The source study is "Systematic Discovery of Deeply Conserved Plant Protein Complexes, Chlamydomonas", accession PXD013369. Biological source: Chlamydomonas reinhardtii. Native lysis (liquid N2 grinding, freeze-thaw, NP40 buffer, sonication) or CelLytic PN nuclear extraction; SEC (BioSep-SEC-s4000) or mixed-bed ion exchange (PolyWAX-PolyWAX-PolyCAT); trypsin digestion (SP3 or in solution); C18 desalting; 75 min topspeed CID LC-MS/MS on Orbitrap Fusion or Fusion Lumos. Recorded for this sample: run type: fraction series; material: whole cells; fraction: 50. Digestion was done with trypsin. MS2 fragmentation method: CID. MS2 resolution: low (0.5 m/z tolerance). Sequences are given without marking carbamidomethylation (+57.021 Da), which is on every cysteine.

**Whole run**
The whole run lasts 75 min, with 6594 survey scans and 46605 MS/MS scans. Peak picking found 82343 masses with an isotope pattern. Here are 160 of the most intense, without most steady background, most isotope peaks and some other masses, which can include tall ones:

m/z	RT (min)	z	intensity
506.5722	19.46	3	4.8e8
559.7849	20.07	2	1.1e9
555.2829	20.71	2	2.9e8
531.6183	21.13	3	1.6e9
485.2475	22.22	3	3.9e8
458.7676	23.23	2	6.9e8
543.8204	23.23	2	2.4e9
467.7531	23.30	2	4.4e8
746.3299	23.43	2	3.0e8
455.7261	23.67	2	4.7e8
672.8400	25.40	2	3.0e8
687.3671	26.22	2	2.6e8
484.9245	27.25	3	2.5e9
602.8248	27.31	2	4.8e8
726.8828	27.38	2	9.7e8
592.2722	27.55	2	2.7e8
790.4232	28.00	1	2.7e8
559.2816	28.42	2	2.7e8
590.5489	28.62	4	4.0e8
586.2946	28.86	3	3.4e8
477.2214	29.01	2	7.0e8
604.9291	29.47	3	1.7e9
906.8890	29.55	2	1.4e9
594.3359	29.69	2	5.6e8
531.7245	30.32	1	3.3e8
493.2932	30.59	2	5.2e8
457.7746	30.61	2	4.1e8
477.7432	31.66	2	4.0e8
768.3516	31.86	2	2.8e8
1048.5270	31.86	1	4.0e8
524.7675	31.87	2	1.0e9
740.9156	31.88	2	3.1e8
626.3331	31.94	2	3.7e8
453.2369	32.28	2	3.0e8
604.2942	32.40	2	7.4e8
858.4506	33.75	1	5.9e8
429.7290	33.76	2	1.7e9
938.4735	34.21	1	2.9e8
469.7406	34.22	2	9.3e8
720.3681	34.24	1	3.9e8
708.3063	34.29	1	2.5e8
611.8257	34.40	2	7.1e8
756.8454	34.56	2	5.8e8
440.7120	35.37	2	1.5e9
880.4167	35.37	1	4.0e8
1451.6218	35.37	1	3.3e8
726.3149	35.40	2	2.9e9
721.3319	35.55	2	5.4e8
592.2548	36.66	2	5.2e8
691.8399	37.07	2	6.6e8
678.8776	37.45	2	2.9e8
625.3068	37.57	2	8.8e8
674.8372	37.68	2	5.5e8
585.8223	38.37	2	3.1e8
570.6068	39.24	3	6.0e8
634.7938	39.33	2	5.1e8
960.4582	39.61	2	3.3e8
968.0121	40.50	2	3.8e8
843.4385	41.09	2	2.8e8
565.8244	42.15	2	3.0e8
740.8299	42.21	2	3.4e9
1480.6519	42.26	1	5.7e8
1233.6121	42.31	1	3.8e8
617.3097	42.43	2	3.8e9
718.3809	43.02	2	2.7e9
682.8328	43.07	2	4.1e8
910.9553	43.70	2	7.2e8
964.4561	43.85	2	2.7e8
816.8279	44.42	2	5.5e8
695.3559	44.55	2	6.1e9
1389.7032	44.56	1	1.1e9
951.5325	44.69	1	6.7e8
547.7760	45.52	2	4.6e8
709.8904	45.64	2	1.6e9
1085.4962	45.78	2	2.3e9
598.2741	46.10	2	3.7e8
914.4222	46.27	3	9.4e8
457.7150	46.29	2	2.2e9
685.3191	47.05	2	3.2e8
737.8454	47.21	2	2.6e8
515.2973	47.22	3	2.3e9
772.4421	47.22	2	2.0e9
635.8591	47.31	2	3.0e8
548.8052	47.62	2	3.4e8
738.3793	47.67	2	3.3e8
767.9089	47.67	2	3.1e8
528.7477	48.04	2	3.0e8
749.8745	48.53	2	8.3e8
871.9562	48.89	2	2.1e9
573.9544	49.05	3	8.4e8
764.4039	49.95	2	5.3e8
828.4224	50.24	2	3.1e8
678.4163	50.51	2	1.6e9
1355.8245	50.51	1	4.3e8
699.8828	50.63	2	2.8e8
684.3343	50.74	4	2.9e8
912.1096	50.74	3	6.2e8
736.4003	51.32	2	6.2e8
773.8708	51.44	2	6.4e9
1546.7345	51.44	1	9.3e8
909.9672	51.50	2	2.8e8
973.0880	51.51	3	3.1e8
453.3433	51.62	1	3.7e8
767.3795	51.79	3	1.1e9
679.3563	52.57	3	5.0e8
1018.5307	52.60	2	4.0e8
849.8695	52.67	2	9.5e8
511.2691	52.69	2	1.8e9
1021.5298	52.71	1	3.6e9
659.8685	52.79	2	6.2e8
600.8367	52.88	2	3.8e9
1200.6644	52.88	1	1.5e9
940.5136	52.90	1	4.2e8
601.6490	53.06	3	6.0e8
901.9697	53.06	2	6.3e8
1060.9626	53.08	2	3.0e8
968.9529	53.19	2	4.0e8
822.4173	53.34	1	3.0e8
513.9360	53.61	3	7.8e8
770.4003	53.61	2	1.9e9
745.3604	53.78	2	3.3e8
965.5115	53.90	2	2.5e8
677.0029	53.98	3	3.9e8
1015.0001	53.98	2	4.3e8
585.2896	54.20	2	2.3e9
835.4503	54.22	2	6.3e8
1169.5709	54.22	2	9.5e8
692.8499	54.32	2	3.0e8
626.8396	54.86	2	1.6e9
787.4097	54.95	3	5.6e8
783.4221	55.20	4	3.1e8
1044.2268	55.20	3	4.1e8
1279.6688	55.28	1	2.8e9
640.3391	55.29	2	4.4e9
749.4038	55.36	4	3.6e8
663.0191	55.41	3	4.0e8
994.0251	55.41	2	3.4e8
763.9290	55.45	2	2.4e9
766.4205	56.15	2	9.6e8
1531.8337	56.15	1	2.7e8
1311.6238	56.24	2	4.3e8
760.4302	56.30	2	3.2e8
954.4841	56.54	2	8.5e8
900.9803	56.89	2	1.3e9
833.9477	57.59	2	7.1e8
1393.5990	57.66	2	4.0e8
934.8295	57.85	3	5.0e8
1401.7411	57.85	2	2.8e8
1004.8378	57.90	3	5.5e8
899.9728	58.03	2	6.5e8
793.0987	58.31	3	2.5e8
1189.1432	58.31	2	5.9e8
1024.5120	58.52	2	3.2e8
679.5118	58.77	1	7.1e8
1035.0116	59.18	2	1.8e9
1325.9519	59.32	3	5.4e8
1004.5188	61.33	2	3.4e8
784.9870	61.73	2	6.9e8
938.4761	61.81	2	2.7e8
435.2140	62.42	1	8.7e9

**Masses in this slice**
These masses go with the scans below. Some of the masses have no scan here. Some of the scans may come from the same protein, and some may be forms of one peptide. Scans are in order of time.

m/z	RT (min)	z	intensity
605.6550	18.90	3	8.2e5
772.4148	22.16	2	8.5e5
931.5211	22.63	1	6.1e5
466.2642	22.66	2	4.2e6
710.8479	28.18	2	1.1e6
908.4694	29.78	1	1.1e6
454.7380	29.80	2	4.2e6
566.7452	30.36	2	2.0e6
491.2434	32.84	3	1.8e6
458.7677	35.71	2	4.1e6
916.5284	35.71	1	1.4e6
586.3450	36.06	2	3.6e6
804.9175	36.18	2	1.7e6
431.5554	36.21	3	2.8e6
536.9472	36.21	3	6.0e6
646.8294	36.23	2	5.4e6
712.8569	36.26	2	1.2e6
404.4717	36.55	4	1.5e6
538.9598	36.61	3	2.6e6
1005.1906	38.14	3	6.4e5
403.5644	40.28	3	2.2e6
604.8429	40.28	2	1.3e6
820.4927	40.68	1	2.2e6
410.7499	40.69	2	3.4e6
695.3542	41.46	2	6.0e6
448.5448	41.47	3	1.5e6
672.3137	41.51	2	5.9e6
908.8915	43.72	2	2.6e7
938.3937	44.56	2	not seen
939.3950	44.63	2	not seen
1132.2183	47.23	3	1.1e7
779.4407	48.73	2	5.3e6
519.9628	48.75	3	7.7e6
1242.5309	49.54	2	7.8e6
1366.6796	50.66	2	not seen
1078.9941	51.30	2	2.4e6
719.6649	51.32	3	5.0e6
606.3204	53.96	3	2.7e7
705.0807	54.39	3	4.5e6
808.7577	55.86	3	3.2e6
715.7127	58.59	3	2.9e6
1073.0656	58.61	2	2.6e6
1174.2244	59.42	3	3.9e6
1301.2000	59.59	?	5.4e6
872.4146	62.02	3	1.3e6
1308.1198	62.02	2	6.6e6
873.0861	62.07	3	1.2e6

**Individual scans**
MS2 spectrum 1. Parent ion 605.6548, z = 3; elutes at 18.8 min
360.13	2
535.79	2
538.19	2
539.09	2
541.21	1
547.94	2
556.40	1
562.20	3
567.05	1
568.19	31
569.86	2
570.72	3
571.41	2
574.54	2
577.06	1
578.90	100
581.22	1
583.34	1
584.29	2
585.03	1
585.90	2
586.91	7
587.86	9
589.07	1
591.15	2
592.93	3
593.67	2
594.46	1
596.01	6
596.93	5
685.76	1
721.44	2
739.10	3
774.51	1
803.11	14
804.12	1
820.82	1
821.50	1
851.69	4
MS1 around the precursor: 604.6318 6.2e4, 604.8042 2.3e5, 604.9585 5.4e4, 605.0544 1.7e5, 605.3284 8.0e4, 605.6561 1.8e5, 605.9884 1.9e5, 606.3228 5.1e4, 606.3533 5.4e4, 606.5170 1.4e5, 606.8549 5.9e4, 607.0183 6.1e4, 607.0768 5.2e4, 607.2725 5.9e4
Interpretation: LPGAGARPEGTVQYKDR
Estimated confidence: very likely
Alternative assignments: none close
Annotated peaks:
568.19 → y16³⁺
587.86 → y10-H2O²⁺
739.10 → y13²⁺
803.11 → y15²⁺
851.69 → y16²⁺

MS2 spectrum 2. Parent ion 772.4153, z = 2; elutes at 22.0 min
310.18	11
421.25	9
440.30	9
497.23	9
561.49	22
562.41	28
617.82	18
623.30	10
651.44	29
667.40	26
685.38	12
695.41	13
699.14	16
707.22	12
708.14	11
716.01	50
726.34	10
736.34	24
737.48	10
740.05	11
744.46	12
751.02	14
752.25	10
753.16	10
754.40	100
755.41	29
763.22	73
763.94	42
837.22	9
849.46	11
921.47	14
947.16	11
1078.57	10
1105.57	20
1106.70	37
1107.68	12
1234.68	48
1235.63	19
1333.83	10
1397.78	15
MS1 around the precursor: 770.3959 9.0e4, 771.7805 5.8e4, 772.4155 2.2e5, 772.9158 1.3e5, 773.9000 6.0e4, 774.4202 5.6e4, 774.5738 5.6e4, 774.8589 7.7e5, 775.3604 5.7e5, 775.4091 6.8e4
Interpretation: LPGAGARPEGTVQYK
Estimated confidence: near certain
Alternative assignments: none close
Annotated peaks:
310.18 → y2
421.25 → y3-NH3
617.82 → b13²⁺
623.30 → b7
667.40 → y13²⁺
695.41 → y6
716.01 → y14²⁺
763.22 → p-H2O²⁺
849.46 → b9
921.47 → y8
1106.70 → b12
1107.68 → b12 M+1
1234.68 → b13
1235.63 → b13 M+1
1333.83 → y13
1397.78 → b14

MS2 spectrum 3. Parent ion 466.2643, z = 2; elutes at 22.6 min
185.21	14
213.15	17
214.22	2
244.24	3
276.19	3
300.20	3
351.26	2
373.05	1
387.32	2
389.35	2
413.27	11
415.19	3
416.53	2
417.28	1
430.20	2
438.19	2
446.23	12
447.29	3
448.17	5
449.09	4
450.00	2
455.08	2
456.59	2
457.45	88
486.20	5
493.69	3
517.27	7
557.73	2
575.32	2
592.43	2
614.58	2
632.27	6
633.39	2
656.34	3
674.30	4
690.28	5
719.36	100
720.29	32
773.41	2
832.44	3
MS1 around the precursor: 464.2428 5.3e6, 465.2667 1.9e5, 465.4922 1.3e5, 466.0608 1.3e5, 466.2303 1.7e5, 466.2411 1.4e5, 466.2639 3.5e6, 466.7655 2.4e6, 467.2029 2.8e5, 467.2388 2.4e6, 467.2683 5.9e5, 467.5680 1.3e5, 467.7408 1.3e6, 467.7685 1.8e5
Interpretation: VLSDAGITR
Estimated confidence: near certain
Alternative assignments: none close
Annotated peaks:
185.21 → a2
213.15 → b2
276.19 → y2
300.20 → b3
415.19 → b4
446.23 → y4
447.29 → y4 M+1
457.45 → p-H2O²⁺
486.20 → b5
517.27 → y5
632.27 → y6
633.39 → y6 M+1
656.34 → b7
719.36 → y7
720.29 → y7 M+1
832.44 → y8

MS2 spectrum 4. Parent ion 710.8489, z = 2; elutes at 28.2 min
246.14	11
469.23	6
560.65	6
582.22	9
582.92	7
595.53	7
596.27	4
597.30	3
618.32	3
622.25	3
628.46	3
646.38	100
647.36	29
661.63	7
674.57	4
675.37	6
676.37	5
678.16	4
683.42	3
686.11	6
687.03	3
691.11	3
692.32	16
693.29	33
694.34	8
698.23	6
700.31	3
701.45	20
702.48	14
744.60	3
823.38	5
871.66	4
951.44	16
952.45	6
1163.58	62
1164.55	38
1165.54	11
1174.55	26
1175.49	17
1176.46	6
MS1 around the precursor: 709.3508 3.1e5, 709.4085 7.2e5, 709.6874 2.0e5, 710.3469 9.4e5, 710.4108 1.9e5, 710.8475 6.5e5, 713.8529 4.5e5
Interpretation: AGKPDGADFSLDAR with an M+1 precursor
Estimated confidence: very likely
Alternative assignments: none close
Annotated peaks:
246.14 → y2
469.23 → b5
582.22 → y11²⁺
597.30 → b7
646.38 → y12²⁺
701.45 → p-H2O²⁺
823.38 → y7
951.44 → y9
952.45 → y9 M+1
1163.58 → y11
1164.55 → y11 M+1
1174.55 → b12
1175.49 → b12 M+1

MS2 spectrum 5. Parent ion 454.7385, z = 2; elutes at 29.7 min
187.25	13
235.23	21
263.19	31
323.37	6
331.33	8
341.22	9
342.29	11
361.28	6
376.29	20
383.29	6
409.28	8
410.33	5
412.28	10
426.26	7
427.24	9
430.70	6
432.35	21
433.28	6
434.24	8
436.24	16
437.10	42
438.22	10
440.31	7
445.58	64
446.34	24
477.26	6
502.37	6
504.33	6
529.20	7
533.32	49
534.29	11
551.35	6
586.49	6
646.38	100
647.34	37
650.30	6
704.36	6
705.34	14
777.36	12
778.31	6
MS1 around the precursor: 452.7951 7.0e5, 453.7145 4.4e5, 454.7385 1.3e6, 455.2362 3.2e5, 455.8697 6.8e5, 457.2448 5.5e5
Interpretation: MMLTTVGR
Estimated confidence: near certain
Alternative assignments: none close
Annotated peaks:
235.23 → a2
263.19 → b2
331.33 → y3
376.29 → b3
432.35 → y4
433.28 → y4 M+1
445.58 → p-H2O²⁺
477.26 → b4
533.32 → y5
534.29 → y5 M+1
646.38 → y6
647.34 → y6 M+1

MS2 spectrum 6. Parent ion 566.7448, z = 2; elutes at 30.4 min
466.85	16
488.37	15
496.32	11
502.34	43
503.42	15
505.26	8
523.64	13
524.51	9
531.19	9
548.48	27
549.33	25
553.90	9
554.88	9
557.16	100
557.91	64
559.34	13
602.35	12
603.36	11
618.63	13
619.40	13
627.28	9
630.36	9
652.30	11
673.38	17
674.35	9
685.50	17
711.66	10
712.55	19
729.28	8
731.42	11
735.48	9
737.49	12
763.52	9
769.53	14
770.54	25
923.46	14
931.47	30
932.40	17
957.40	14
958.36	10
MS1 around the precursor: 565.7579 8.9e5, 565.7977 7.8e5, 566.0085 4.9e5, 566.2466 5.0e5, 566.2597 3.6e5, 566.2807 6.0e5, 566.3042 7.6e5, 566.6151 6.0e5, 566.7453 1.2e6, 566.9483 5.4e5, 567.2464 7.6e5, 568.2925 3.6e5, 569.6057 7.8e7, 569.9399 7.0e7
Interpretation: SSDNTMWYK with an M+1 precursor
Estimated confidence: toss-up
Alternative assignments: none close
Annotated peaks:
496.32 → y3
505.26 → b5
557.16 → p-H2O²⁺
627.28 → y4
957.40 → y7
958.36 → y7 M+1

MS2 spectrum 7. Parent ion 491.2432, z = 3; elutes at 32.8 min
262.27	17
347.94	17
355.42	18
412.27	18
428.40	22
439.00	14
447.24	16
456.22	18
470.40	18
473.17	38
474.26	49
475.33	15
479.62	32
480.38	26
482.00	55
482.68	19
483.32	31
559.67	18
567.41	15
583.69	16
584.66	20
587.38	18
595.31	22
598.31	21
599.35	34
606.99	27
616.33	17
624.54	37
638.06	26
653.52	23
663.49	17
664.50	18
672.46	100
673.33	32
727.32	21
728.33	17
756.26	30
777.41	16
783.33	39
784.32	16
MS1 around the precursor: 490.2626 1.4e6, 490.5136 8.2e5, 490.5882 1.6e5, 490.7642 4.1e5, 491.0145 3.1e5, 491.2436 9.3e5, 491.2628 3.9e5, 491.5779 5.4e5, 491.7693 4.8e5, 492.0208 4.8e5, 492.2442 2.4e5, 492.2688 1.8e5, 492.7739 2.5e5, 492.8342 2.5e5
Interpretation: KGLWMEEWHQK
Estimated confidence: near certain
Alternative assignments: none close
Annotated peaks:
412.27 → y3
587.38 → y8²⁺
598.31 → y4
599.35 → b9²⁺
616.33 → b5
663.49 → b10²⁺ or y10-H2O²⁺
672.46 → y10²⁺
727.32 → y5

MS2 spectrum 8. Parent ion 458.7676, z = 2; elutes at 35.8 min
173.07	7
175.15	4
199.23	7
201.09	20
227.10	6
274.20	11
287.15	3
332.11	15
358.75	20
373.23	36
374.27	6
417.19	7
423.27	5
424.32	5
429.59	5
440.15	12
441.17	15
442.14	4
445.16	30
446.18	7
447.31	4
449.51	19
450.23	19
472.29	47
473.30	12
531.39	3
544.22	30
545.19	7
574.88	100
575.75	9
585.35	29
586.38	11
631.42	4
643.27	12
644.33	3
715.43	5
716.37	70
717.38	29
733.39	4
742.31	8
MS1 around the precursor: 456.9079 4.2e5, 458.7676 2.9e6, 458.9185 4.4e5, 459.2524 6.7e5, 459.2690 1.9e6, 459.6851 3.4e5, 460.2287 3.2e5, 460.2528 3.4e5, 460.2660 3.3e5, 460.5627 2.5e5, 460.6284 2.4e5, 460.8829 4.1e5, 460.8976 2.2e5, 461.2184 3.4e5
Interpretation: AEMLVVVR
Estimated confidence: near certain
Alternative assignments: none close
Annotated peaks:
173.07 → a2
175.15 → y1
201.09 → b2
274.20 → y2
332.11 → b3
358.75 → y6²⁺
373.23 → y3
374.27 → y3 M+1
417.19 → a4
423.27 → y7²⁺
445.16 → b4
446.18 → b4 M+1
472.29 → y4
473.30 → y4 M+1
544.22 → b5
545.19 → b5 M+1
585.35 → y5
586.38 → y5 M+1
643.27 → b6
644.33 → b6 M+1
716.37 → y6
717.38 → y6 M+1
742.31 → b7

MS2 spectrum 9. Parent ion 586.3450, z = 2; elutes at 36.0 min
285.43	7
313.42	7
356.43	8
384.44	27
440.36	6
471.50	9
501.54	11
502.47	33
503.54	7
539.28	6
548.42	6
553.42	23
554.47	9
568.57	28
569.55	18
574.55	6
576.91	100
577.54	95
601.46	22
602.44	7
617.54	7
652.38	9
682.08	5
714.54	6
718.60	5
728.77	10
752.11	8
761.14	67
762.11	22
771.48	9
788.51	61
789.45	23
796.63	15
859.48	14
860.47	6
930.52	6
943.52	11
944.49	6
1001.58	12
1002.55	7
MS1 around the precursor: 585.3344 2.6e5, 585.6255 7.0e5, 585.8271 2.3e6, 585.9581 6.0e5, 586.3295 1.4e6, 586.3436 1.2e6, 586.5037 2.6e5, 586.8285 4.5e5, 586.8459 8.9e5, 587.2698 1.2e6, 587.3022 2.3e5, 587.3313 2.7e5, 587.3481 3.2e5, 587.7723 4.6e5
Interpretation: AVAAAPVFAVQK
Estimated confidence: likely
Alternative assignments: none close
Annotated peaks:
313.42 → b4
384.44 → b5
501.54 → y10²⁺
576.91 → p-H2O²⁺
771.48 → y7-NH3
788.51 → y7
789.45 → y7 M+1
859.48 → y8
860.47 → y8 M+1
930.52 → y9
1001.58 → y10
1002.55 → y10 M+1

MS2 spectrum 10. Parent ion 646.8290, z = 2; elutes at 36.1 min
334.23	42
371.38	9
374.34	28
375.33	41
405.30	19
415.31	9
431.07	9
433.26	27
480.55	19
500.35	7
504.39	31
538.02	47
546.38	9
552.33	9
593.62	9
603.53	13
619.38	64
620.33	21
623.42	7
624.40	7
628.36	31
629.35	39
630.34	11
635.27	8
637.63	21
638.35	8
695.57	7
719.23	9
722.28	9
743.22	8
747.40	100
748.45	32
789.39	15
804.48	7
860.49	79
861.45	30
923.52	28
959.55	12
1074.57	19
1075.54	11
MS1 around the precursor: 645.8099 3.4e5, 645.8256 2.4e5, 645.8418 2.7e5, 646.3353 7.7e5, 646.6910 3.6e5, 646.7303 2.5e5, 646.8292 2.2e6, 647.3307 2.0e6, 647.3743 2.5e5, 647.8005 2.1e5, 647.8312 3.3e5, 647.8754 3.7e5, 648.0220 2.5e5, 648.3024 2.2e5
Interpretation: SMDVIKDELSR
Estimated confidence: near certain
Alternative assignments: none close
Annotated peaks:
334.23 → b3
374.34 → y6²⁺
375.33 → y3
405.30 → a4
415.31 → b4-H2O
431.07 → y7²⁺
433.26 → b4
480.55 → y8²⁺
504.39 → y4
538.02 → y9²⁺
546.38 → b5
603.53 → y10²⁺
619.38 → y5
620.33 → y5 M+1
747.40 → y6
748.45 → y6 M+1
789.39 → b7
860.49 → y7
861.45 → y7 M+1
959.55 → y8
1074.57 → y9
1075.54 → y9 M+1

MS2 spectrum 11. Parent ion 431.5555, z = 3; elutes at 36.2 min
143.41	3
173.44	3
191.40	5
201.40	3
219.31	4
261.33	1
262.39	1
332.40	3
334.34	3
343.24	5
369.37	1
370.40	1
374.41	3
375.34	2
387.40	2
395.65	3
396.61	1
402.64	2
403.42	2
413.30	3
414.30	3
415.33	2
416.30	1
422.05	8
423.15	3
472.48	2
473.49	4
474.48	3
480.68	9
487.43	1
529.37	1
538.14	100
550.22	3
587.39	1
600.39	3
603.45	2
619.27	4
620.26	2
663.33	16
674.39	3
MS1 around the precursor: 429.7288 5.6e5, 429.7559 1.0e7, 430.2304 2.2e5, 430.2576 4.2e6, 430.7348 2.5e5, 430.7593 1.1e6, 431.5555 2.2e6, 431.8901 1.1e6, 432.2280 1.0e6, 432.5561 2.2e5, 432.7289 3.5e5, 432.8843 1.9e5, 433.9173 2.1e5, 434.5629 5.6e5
Same neutral mass as scan 10, at another charge and at about the same time. The peaks in common include that scan's b3, y5, y6²⁺, y8²⁺, y9²⁺ and y10²⁺.
Interpretation: SMDVIKDELSR
Estimated confidence: near certain
Alternative assignments: none close
Annotated peaks:
219.31 → b2
334.34 → b3
374.41 → y6²⁺
422.05 → y7-H2O²⁺
480.68 → y8²⁺
538.14 → y9²⁺
603.45 → y10²⁺
619.27 → y5
620.26 → y5 M+1
674.39 → b6

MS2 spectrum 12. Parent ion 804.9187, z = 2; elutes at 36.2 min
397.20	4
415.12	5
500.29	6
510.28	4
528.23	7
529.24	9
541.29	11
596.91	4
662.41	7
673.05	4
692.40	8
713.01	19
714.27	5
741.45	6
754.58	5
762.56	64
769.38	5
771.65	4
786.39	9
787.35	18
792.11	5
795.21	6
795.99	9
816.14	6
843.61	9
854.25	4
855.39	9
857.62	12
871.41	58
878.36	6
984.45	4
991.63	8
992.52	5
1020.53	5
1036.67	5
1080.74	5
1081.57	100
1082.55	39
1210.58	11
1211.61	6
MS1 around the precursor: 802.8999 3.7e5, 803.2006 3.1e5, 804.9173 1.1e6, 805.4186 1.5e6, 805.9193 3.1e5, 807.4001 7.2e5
Interpretation: AITLEPEYYPEKR
Estimated confidence: near certain
Alternative assignments: none close
Annotated peaks:
415.12 → y3-NH3
500.29 → a5
510.28 → b5-H2O
528.23 → b5
529.24 → y4
541.29 → y8²⁺
662.41 → y10²⁺
692.40 → y5
713.01 → y11²⁺
769.38 → y12²⁺
795.99 → p-H2O²⁺
855.39 → y6
984.45 → y7
1081.57 → y8
1082.55 → y8 M+1
1210.58 → y9
1211.61 → y9 M+1

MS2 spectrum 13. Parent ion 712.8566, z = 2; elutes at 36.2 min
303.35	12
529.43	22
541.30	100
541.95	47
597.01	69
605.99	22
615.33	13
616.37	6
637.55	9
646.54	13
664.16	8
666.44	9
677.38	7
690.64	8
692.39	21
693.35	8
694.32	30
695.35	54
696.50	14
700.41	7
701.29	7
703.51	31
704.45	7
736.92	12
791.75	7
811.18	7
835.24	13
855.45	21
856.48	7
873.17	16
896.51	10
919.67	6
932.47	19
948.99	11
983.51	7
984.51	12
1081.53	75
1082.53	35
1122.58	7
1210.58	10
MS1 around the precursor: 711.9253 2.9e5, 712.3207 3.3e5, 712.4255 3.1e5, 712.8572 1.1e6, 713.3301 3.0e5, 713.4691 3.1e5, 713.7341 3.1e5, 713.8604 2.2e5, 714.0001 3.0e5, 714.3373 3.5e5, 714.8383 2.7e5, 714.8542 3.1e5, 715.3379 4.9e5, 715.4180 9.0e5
Relative to scan 12, the neutral mass is about 184.12 Da lighter. Shared peaks include scan 12's y4, y5, y6, y7, y8, y8²⁺ and y9.
Interpretation: TLEPEYYPEKR
Estimated confidence: near certain
Alternative assignments: none close
Annotated peaks:
303.35 → y2
529.43 → y4
541.30 → y8²⁺
597.01 → y9-H2O²⁺
605.99 → y9²⁺
692.39 → y5
693.35 → y5 M+1
703.51 → p-H2O²⁺
855.45 → y6
856.48 → y6 M+1
896.51 → b7
984.51 → y7
1081.53 → y8
1082.53 → y8 M+1
1122.58 → b9
1210.58 → y9

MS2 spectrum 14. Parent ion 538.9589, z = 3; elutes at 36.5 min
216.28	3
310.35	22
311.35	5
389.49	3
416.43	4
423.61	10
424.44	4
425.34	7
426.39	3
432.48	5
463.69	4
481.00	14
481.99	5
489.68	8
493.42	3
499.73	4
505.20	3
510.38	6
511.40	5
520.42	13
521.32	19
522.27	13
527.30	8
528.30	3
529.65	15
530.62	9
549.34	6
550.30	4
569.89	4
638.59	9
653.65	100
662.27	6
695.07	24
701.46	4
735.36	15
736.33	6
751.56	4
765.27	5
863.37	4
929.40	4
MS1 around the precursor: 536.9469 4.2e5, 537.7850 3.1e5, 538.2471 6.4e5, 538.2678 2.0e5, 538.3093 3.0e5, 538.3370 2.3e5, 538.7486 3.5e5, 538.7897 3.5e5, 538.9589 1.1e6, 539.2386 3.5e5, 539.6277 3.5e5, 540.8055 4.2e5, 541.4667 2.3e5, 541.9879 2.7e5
Interpretation: LLLHWGVEGGKDYK
Estimated confidence: near certain
Alternative assignments: none close
Annotated peaks:
310.35 → y2
425.34 → y3
569.89 → y10²⁺
638.59 → y11²⁺
653.65 → b12²⁺
695.07 → y12²⁺
735.36 → b13²⁺
751.56 → y13²⁺

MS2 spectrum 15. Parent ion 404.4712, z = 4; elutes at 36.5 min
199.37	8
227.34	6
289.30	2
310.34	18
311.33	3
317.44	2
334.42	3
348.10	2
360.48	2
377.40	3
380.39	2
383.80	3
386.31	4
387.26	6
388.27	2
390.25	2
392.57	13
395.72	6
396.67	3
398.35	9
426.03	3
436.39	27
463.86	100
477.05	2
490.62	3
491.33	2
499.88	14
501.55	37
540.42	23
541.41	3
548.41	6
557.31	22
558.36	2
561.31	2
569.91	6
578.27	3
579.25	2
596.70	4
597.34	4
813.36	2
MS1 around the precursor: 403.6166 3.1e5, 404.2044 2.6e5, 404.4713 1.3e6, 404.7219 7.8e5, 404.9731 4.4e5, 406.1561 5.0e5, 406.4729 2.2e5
Interpretation: LLLHWGVEGGKDYK
Estimated confidence: near certain
Alternative assignments: none close
Annotated peaks:
199.37 → a2
227.34 → b2
310.34 → y2
436.39 → b12³⁺
463.86 → y12³⁺
501.55 → y13³⁺
569.91 → y10²⁺

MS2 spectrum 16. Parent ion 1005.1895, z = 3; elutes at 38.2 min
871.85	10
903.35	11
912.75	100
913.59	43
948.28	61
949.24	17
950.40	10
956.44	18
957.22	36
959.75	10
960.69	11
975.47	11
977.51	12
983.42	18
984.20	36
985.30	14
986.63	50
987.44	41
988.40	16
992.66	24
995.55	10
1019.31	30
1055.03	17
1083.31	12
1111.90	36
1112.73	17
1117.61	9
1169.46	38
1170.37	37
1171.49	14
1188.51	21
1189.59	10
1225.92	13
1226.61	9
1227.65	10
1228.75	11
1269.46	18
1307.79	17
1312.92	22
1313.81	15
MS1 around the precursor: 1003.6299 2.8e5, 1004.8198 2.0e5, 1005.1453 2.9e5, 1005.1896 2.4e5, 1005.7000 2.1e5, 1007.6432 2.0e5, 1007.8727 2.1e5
Interpretation: AGSATSSLDGGAAAAPARPSGPPPQVGAPLGTPK with an M+2 precursor
Estimated confidence: likely
Alternative assignments: AGSATSSLDGGAAAAPARPSGPPPQ[Deamidated]VGAPLGTPK with an M+1 precursor - long shot
Annotated peaks for the first candidate:
912.75 → y19²⁺
948.28 → y20²⁺
975.47 → b12
1019.31 → y22²⁺
1083.31 → y24²⁺
1111.90 → y25²⁺
1117.61 → b14
1169.46 → y26²⁺
1188.51 → b15
1189.59 → b15 M+1
1225.92 → y27²⁺
1269.46 → y28²⁺
1312.92 → y29²⁺

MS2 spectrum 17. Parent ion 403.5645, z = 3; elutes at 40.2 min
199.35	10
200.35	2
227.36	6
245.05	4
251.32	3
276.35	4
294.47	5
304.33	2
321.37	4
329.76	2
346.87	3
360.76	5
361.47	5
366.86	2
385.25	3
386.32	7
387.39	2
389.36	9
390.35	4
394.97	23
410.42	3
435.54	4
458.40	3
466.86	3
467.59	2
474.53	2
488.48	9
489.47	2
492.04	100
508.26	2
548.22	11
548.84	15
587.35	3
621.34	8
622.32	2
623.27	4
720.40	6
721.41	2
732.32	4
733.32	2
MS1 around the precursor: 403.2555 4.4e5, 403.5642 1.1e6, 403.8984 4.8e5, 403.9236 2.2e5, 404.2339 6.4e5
Relative to scan 14, this peptide measures about 406.18 Da lighter. Moved by the same mass, divided by the ion's charge: scan 14's y10²⁺ to 366.86 (y7²⁺ here), y12²⁺ to 492.04 (y9²⁺ here), y13²⁺ to 548.22 (y10²⁺ here).
Interpretation: LLLHWGVEGGK
Estimated confidence: near certain
Alternative assignments: none close
Annotated peaks:
199.35 → a2
227.36 → b2
360.76 → b6²⁺
366.86 → y7²⁺
410.42 → b7²⁺
492.04 → y9²⁺
548.22 → y10²⁺
720.40 → b6
721.41 → b6 M+1
732.32 → y7
733.32 → y7 M+1

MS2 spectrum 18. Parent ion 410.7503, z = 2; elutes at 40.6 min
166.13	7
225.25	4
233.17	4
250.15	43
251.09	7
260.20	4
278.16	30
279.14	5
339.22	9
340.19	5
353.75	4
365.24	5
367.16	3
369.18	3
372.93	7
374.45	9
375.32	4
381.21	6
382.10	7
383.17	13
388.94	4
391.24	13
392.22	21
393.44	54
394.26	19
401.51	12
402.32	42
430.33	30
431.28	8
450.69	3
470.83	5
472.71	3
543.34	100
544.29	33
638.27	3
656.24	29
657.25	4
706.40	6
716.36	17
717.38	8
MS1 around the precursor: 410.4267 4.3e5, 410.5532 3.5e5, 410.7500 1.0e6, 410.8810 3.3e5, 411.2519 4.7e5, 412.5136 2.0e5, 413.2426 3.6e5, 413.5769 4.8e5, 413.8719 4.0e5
Interpretation: NYLGILK
Estimated confidence: near certain
Alternative assignments: none close
Annotated peaks:
250.15 → a2
260.20 → y2
278.16 → b2
353.75 → y6²⁺
391.24 → b3
401.51 → p-H2O²⁺
430.33 → y4
543.34 → y5
544.29 → y5 M+1
706.40 → y6

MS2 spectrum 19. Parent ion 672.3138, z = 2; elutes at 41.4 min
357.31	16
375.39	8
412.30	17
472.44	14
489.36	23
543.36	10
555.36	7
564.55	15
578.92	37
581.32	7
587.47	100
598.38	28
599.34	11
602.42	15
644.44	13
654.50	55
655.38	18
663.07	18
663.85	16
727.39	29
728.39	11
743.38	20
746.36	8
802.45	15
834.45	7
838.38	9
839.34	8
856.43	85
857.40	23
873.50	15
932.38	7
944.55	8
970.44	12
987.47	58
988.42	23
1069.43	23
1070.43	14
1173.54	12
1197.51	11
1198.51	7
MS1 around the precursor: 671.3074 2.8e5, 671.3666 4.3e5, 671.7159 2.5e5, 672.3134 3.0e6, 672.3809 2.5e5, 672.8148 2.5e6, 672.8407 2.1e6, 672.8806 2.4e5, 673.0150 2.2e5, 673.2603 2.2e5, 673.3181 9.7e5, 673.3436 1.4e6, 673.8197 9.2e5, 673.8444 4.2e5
Against scan 7, this peptide measures about 128.09 Da lighter. Shared peaks include scan 7's y3, y4, y5 and y8²⁺.
Interpretation: GLWMEEWHQK
Estimated confidence: near certain
Alternative assignments: none close
Annotated peaks:
357.31 → b3
412.30 → y3
581.32 → y4-NH3
587.47 → y8²⁺
598.38 → y4
727.39 → y5
728.39 → y5 M+1
746.36 → b6
838.38 → y6-H2O
856.43 → y6
857.40 → y6 M+1
932.38 → b7
970.44 → y7-NH3
987.47 → y7
988.42 → y7 M+1
1069.43 → b8
1070.43 → b8 M+1
1173.54 → y8
1197.51 → b9
1198.51 → b9 M+1

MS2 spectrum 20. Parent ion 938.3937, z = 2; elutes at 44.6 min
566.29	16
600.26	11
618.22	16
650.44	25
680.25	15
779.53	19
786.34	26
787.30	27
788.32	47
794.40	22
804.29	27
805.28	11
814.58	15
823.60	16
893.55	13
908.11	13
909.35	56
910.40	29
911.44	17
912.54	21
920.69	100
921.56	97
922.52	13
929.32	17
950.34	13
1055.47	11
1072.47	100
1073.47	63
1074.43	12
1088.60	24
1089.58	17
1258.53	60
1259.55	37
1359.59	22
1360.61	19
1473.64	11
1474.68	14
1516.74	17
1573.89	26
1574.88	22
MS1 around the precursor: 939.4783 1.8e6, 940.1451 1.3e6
Interpretation: DDATNTWYDNNGTNFK
Estimated confidence: near certain
Alternative assignments: none close
Annotated peaks:
566.29 → y5
600.26 → b6-H2O
618.22 → b6
680.25 → y6 or y11²⁺
786.34 → b7-H2O
787.30 → b7-NH3
788.32 → y13²⁺
794.40 → y7
804.29 → b7
805.28 → b7 M+1
823.60 → y14²⁺
909.35 → y8
910.40 → y8 M+1
929.32 → p-H2O²⁺
950.34 → b8-NH3
1055.47 → y9-NH3
1072.47 → y9
1073.47 → y9 M+1
1258.53 → y10
1259.55 → y10 M+1
1359.59 → y11
1360.61 → y11 M+1
1473.64 → y12

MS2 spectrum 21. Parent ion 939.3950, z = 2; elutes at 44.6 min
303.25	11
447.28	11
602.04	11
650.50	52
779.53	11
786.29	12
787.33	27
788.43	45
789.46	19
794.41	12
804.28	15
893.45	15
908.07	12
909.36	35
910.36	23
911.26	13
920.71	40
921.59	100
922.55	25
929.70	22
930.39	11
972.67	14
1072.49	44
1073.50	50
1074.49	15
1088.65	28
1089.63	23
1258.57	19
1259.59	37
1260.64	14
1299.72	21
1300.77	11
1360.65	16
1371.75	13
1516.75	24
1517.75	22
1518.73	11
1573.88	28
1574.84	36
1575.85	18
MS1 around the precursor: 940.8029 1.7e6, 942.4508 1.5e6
Interpretation: DDATNTWYDNNGTNFK with an M+2 precursor
Estimated confidence: likely
Alternative assignments: DDATNTWYDNN[Deamidated]GTNFK with an M+1 precursor - long shot
Annotated peaks for the first candidate:
786.29 → b7-H2O
787.33 → b7-NH3
794.41 → y7
804.28 → b7
909.36 → y8
910.36 → y8 M+1
929.70 → p-H2O²⁺
1072.49 → y9
1258.57 → y10
1574.84 → y13
1575.85 → y13 M+1

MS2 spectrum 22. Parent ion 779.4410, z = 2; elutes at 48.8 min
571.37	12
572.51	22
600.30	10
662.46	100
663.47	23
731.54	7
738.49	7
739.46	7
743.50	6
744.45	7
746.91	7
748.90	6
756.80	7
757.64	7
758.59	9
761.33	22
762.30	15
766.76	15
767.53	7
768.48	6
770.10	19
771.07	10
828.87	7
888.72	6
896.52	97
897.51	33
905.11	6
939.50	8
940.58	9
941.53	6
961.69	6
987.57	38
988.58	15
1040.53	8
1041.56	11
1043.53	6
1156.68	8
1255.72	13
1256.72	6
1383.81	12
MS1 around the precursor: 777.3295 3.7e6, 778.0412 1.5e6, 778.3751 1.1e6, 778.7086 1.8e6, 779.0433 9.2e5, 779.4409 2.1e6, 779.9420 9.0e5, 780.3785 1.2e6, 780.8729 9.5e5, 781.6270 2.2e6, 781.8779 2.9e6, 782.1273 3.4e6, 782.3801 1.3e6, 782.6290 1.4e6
Interpretation: SVVERPLDFLVQR
Estimated confidence: near certain
Alternative assignments: none close
Annotated peaks:
571.37 → b5
572.51 → y9²⁺
662.46 → y5
663.47 → y5 M+1
896.52 → b8
897.51 → b8 M+1
987.57 → y8
988.58 → y8 M+1
1043.53 → b9
1156.68 → b10
1255.72 → b11
1256.72 → b11 M+1
1383.81 → b12

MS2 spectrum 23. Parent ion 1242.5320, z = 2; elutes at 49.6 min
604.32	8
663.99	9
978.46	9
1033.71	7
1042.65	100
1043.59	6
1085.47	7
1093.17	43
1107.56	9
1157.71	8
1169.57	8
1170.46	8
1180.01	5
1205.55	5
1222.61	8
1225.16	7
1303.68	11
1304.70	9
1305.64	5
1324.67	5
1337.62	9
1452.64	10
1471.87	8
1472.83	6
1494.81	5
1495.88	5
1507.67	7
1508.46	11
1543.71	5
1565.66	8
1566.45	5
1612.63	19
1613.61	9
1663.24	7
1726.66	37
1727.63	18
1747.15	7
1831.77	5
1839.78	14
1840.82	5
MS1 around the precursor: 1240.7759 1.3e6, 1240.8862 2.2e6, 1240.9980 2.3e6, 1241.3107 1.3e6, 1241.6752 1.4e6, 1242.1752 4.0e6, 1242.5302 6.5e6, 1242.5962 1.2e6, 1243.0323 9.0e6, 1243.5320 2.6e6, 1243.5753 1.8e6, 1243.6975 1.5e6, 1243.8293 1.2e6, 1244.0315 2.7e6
Interpretation: AVETPFLNCDDDECDVEISGAK
Estimated confidence: near certain
Alternative assignments: none close
Annotated peaks:
604.32 → y6
978.46 → y9
1042.65 → y18²⁺
1093.17 → y19²⁺
1107.56 → y10
1157.71 → y20²⁺
1205.55 → y11-NH3
1222.61 → y11
1337.62 → y12
1452.64 → y13
1612.63 → y14
1613.61 → y14 M+1
1726.66 → y15
1727.63 → y15 M+1
1839.78 → y16
1840.82 → y16 M+1

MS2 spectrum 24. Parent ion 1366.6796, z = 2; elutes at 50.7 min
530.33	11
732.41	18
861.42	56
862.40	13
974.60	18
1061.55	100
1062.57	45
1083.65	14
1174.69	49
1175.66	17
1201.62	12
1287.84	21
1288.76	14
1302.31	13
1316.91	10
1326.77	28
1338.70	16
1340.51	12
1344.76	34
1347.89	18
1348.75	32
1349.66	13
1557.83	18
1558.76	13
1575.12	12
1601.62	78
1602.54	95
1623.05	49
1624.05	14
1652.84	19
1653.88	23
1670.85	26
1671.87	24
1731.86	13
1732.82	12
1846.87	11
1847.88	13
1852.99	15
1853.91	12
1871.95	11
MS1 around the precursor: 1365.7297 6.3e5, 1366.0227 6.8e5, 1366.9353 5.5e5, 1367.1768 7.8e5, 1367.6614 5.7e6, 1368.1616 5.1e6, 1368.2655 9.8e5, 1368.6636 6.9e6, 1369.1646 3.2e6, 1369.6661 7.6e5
Interpretation: VQVTVEQTDSNDQIISIESDVQAGR with an M+1 precursor
Estimated confidence: very likely
Alternative assignments: none close
Annotated peaks:
530.33 → y5
732.41 → y7
861.42 → y8
862.40 → y8 M+1
974.60 → y9
1061.55 → y10
1062.57 → y10 M+1
1174.69 → y11
1175.66 → y11 M+1
1201.62 → b11
1287.84 → y12
1288.76 → y12 M+1
1316.91 → y24²⁺
1557.83 → b14
1558.76 → b14 M+1
1652.84 → b15-H2O
1653.88 → b15-NH3
1670.85 → b15
1671.87 → b15 M+1
1731.86 → y16
1732.82 → y16 M+1
1846.87 → y17
1847.88 → y17 M+1
1852.99 → b17-H2O
1853.91 → b17-H2O M+1

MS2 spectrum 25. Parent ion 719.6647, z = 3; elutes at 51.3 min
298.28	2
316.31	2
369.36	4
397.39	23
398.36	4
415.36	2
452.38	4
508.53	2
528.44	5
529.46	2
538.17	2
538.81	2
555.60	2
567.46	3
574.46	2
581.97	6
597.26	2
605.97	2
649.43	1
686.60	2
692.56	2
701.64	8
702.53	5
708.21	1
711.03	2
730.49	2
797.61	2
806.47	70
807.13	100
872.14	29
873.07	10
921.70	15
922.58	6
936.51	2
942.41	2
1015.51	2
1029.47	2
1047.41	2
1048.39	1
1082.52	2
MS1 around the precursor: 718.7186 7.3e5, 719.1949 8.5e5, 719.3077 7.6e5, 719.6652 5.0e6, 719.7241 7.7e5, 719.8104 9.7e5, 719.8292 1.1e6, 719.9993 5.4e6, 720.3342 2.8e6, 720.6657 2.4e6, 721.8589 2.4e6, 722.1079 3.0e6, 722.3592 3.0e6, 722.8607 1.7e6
Interpretation: EWVMPDDGVLPEGSMVMHK
Estimated confidence: very likely
Alternative assignments: none close
Annotated peaks:
298.28 → b2-H2O
397.39 → b3-H2O or y3-H2O
508.53 → y9²⁺
528.44 → b4-H2O
529.46 → b4-H2O M+1
538.17 → y15³⁺
581.97 → y16³⁺
730.49 → a6
806.47 → y15²⁺
872.14 → y16²⁺ or b16²⁺
921.70 → y17²⁺

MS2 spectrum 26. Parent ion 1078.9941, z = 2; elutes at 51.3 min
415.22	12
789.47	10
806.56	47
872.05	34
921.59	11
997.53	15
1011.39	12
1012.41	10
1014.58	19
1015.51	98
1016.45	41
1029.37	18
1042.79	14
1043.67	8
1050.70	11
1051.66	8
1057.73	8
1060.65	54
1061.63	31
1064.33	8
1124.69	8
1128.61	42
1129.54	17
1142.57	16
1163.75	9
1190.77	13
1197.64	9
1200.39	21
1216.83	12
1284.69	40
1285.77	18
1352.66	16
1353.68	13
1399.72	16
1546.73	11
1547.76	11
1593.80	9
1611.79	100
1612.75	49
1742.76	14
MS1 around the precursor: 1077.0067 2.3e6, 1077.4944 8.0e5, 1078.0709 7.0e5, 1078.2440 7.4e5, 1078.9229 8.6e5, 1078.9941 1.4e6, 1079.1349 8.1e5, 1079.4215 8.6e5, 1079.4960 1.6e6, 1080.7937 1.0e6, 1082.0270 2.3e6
Interpretation: EWVMPDDGVLPEGSMVMHK
Estimated confidence: near certain
Alternative assignments: none close
Annotated peaks:
415.22 → y3 or b3
789.47 → y7
806.56 → y15²⁺
872.05 → y16²⁺
921.59 → y17²⁺
997.53 → y9-H2O
1011.39 → b9-H2O
1014.58 → y18²⁺
1015.51 → y9
1016.45 → y9 M+1
1029.37 → b9
1124.69 → b10-H2O
1128.61 → y10
1129.54 → y10 M+1
1142.57 → b10
1284.69 → y12
1285.77 → y12 M+1
1399.72 → y13
1593.80 → y15-H2O
1611.79 → y15
1612.75 → y15 M+1
1742.76 → b16 or y16

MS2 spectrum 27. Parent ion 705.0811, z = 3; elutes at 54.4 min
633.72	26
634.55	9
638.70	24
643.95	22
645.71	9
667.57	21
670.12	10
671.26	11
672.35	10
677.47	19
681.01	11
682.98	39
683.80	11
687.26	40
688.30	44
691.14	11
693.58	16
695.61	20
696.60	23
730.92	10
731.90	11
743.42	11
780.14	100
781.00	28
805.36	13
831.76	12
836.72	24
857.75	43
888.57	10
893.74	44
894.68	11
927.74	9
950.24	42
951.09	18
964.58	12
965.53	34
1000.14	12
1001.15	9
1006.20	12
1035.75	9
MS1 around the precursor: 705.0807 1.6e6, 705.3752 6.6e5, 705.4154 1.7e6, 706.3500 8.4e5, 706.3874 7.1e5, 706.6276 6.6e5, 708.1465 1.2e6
Interpretation: ITINLPADHHLGALLFVLR
Estimated confidence: near certain
Alternative assignments: none close
Annotated peaks:
638.70 → y11²⁺
677.47 → b13²⁺
780.14 → y14²⁺
836.72 → y15²⁺
888.57 → y8
893.74 → y16²⁺
950.24 → y17²⁺

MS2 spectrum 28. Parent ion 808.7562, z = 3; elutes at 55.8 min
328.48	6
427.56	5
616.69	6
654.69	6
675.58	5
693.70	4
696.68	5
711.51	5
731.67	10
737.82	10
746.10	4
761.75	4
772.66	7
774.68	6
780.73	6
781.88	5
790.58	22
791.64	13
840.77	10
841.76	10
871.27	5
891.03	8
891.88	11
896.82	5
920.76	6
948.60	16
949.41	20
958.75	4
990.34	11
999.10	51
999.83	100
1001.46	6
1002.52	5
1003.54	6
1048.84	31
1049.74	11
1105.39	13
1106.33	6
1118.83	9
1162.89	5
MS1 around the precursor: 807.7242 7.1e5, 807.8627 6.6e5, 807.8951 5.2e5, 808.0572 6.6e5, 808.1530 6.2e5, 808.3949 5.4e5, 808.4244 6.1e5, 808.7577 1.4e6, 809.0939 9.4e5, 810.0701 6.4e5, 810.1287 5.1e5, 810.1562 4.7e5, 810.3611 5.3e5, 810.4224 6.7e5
Interpretation: VDLVTDTASDVVLHWGVSPIGSR with an M+1 precursor
Estimated confidence: near certain
Alternative assignments: none close
Annotated peaks:
328.48 → b3
427.56 → b4
616.69 → y6
654.69 → y12²⁺
761.75 → y14²⁺
772.66 → y8
840.77 → y16²⁺
958.75 → y9
990.34 → y19-H2O²⁺
999.10 → y19²⁺
1048.84 → y20²⁺
1105.39 → y21²⁺
1162.89 → y22²⁺

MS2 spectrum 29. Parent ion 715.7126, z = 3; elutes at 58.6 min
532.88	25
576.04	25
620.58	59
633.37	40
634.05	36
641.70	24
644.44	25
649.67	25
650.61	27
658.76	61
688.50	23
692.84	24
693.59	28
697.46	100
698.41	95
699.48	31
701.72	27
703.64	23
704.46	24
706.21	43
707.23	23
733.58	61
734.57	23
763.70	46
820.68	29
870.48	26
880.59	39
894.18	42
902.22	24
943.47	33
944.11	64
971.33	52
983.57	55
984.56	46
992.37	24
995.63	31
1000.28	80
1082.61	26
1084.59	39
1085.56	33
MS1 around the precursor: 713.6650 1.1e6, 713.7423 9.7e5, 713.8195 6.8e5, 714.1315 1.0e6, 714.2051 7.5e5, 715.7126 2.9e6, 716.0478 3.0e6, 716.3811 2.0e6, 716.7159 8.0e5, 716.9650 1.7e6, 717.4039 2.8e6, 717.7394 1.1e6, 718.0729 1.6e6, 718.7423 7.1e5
Interpretation: VVLHLDGEEASDFLNFVLK
Estimated confidence: near certain
Alternative assignments: none close
Annotated peaks:
576.04 → b11²⁺
620.58 → y5
633.37 → b12²⁺
733.58 → y6
763.70 → b14²⁺
820.68 → b15²⁺
880.59 → y7
894.18 → b16²⁺
943.47 → b17²⁺
995.63 → y8
1000.28 → b18²⁺
1082.61 → y9

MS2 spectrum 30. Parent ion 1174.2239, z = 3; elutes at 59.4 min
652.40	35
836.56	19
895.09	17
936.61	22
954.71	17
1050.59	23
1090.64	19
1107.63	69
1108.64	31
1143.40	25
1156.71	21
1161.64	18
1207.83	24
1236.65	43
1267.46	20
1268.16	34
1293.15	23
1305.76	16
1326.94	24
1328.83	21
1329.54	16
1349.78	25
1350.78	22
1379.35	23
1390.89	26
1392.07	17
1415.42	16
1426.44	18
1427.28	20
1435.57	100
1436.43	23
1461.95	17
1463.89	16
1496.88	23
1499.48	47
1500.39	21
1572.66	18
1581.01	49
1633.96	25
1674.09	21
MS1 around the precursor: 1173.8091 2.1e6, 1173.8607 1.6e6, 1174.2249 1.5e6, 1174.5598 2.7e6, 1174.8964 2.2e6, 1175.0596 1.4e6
Interpretation: LHNNTTPDDVPICEAYLAFLEGNGNIGAYWR
Estimated confidence: very likely
Alternative assignments: none close
Annotated peaks:
652.40 → y5
936.61 → y8
1050.59 → y9
1090.64 → y10-NH3 or b10-NH3
1107.63 → y10 or b10
1143.40 → b20²⁺
1207.83 → y21²⁺ or b21²⁺
1236.65 → y11
1293.15 → b23²⁺
1305.76 → y23-H2O²⁺
1349.78 → y12
1350.78 → y12 M+1
1426.44 → b26-H2O²⁺
1435.57 → b26²⁺
1463.89 → b27²⁺
1496.88 → y13
1499.48 → b28²⁺
1581.01 → b29²⁺
1674.09 → b30²⁺

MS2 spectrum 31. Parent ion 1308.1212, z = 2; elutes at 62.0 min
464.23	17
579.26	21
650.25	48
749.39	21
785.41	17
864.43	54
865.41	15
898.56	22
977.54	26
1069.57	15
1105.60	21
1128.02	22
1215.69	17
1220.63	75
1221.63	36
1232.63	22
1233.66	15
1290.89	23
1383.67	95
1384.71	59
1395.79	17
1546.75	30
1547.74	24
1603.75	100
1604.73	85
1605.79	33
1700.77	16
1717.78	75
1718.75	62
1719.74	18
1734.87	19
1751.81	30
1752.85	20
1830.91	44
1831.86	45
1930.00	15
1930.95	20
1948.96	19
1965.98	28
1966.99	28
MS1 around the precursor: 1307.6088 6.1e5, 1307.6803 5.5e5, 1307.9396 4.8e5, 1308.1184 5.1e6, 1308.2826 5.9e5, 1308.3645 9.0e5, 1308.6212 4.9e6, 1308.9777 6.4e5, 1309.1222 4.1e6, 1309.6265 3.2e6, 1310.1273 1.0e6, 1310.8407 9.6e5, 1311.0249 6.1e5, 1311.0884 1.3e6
Interpretation: AADLVSEVLNGYYDQLDVADAMSR
Estimated confidence: near certain
Alternative assignments: none close
Annotated peaks:
464.23 → y4
579.26 → y5
650.25 → y6
749.39 → y7
785.41 → b8
864.43 → y8
865.41 → y8 M+1
898.56 → b9
977.54 → y9
1069.57 → b11
1105.60 → y10
1215.69 → b12-NH3
1220.63 → y11
1221.63 → y11 M+1
1232.63 → b12
1233.66 → b12 M+1
1383.67 → y12
1384.71 → y12 M+1
1395.79 → b13
1546.75 → y13
1547.74 → y13 M+1
1603.75 → y14
1604.73 → y14 M+1
1700.77 → y15-NH3
1717.78 → y15
1718.75 → y15 M+1
1734.87 → b16-NH3
1751.81 → b16
1752.85 → b16 M+1
1830.91 → y16
1831.86 → y16 M+1
1930.00 → y17
1930.95 → y17 M+1
1948.96 → b18-NH3
1965.98 → b18
1966.99 → b18 M+1

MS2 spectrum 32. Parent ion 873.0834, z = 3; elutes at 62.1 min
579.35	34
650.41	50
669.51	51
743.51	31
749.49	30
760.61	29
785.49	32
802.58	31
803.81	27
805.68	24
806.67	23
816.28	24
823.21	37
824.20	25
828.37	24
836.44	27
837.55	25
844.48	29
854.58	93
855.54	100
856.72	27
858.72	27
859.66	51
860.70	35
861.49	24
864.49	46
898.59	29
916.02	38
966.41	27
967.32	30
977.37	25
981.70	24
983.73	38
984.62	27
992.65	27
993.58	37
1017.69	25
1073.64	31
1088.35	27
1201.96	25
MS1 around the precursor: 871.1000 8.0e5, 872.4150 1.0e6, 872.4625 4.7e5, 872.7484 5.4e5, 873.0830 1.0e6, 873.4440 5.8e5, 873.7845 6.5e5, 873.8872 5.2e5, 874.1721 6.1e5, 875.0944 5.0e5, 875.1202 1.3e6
Interpretation: AADLVSEVLNGYYDQLDVADAMSR with an M+2 precursor
Estimated confidence: very likely
Alternative assignments: none close
Annotated peaks:
579.35 → y5
650.41 → y6
749.49 → y7
785.49 → b8
802.58 → y14²⁺
859.66 → y15²⁺
864.49 → y8
898.59 → b9
916.02 → y16²⁺
983.73 → b18²⁺
1073.64 → y19²⁺

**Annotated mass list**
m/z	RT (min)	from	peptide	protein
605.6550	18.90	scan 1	LPGAGARPEGTVQYKDR	Uncharacterized protein (A0A2K3DIY0)
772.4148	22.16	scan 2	LPGAGARPEGTVQYK	Uncharacterized protein (A0A2K3DIY0)
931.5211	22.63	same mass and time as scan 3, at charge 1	VLSDAGITR	Uncharacterized protein (A0A2K3DIY0)
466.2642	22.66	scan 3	VLSDAGITR	Uncharacterized protein (A0A2K3DIY0)
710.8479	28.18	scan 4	AGKPDGADFSLDAR with an M+1 precursor	Uncharacterized protein (A0A2K3DIY0)
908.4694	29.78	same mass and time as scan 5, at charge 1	MMLTTVGR	Uncharacterized protein (A0A2K3DIY0)
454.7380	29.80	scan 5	MMLTTVGR	Uncharacterized protein (A0A2K3DIY0)
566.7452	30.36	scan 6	SSDNTMWYK with an M+1 precursor (only a guess)	Uncharacterized protein (A0A2K3DIY0), if the peptide is right
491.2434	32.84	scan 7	KGLWMEEWHQK	Uncharacterized protein (A0A2K3DIY0)
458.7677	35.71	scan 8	AEMLVVVR	Uncharacterized protein (A0A2K3DIY0)
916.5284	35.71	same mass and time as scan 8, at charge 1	AEMLVVVR	Uncharacterized protein (A0A2K3DIY0)
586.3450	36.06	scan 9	AVAAAPVFAVQK (uncertain)	Uncharacterized protein (A0A2K3DIY0), if the peptide is right
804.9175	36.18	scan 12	AITLEPEYYPEKR	Uncharacterized protein (A0A2K3DIY0)
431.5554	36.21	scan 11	SMDVIKDELSR	Uncharacterized protein (A0A2K3DIY0)
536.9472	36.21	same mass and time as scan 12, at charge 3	AITLEPEYYPEKR	Uncharacterized protein (A0A2K3DIY0)
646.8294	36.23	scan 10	SMDVIKDELSR	Uncharacterized protein (A0A2K3DIY0)
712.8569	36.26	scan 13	TLEPEYYPEKR	Uncharacterized protein (A0A2K3DIY0)
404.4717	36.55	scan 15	LLLHWGVEGGKDYK	Uncharacterized protein (A0A2K3DIY0)
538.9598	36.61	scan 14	LLLHWGVEGGKDYK	Uncharacterized protein (A0A2K3DIY0)
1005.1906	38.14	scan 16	AGSATSSLDGGAAAAPARPSGPPPQVGAPLGTPK with an M+2 precursor (uncertain)	Uncharacterized protein (A0A2K3DIY0)
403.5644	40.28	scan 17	LLLHWGVEGGK	Uncharacterized protein (A0A2K3DIY0)
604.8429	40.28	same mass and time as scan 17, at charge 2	LLLHWGVEGGK	Uncharacterized protein (A0A2K3DIY0)
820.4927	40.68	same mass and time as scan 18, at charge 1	NYLGILK	Uncharacterized protein (A0A2K3DIY0)
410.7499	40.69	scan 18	NYLGILK	Uncharacterized protein (A0A2K3DIY0)
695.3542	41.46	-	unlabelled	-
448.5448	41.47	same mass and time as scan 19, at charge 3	GLWMEEWHQK	Uncharacterized protein (A0A2K3DIY0)
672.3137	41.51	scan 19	GLWMEEWHQK	Uncharacterized protein (A0A2K3DIY0)
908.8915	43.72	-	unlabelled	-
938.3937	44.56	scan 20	DDATNTWYDNNGTNFK	Uncharacterized protein (A0A2K3DIY0)
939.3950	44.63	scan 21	DDATNTWYDNNGTNFK with an M+2 precursor (uncertain)	Uncharacterized protein (A0A2K3DIY0)
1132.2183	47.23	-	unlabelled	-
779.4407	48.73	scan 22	SVVERPLDFLVQR	Uncharacterized protein (A0A2K3DIY0)
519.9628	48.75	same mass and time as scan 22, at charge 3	SVVERPLDFLVQR	Uncharacterized protein (A0A2K3DIY0)
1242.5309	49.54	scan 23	AVETPFLNCDDDECDVEISGAK	Uncharacterized protein (A0A2K3DIY0)
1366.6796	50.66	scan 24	VQVTVEQTDSNDQIISIESDVQAGR with an M+1 precursor	Uncharacterized protein (A0A2K3DIY0)
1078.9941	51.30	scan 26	EWVMPDDGVLPEGSMVMHK	Uncharacterized protein (A0A2K3DIY0)
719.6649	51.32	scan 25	EWVMPDDGVLPEGSMVMHK	Uncharacterized protein (A0A2K3DIY0)
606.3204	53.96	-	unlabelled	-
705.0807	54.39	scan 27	ITINLPADHHLGALLFVLR	Uncharacterized protein (A0A2K3DIY0)
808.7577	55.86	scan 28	VDLVTDTASDVVLHWGVSPIGSR with an M+1 precursor	Uncharacterized protein (A0A2K3DIY0)
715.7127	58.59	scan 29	VVLHLDGEEASDFLNFVLK	Uncharacterized protein (A0A2K3DIY0)
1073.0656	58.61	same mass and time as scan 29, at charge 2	VVLHLDGEEASDFLNFVLK	Uncharacterized protein (A0A2K3DIY0)
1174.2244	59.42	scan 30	LHNNTTPDDVPICEAYLAFLEGNGNIGAYWR	Uncharacterized protein (A0A2K3DIY0)
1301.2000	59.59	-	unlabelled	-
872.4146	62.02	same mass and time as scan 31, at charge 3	AADLVSEVLNGYYDQLDVADAMSR	Uncharacterized protein (A0A2K3DIY0)
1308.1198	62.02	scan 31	AADLVSEVLNGYYDQLDVADAMSR	Uncharacterized protein (A0A2K3DIY0)
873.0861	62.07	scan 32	AADLVSEVLNGYYDQLDVADAMSR with an M+2 precursor	Uncharacterized protein (A0A2K3DIY0)

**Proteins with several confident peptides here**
- Scans 1, 2, 3, 4, 5, 7, 8, 10, 11, 12, 13, 14, 15, 16, 17, 18, 19, 20, 21, 22, 23, 24, 25, 26, 27, 28, 29, 30, 31 and 32: 25 peptides of Uncharacterized protein (CHLRE_07g319300v5, A0A2K3DIY0). These scans cover residues 88-126, 131-147, 163-197, 330-343, 385-418, 437-449, 468-475, 485-548, 554-572, 603-613, 634-657, 711-718, 742-792, 801-813 and 822-828 of its 1522 residues. Scans 6 and 9 may belong here too.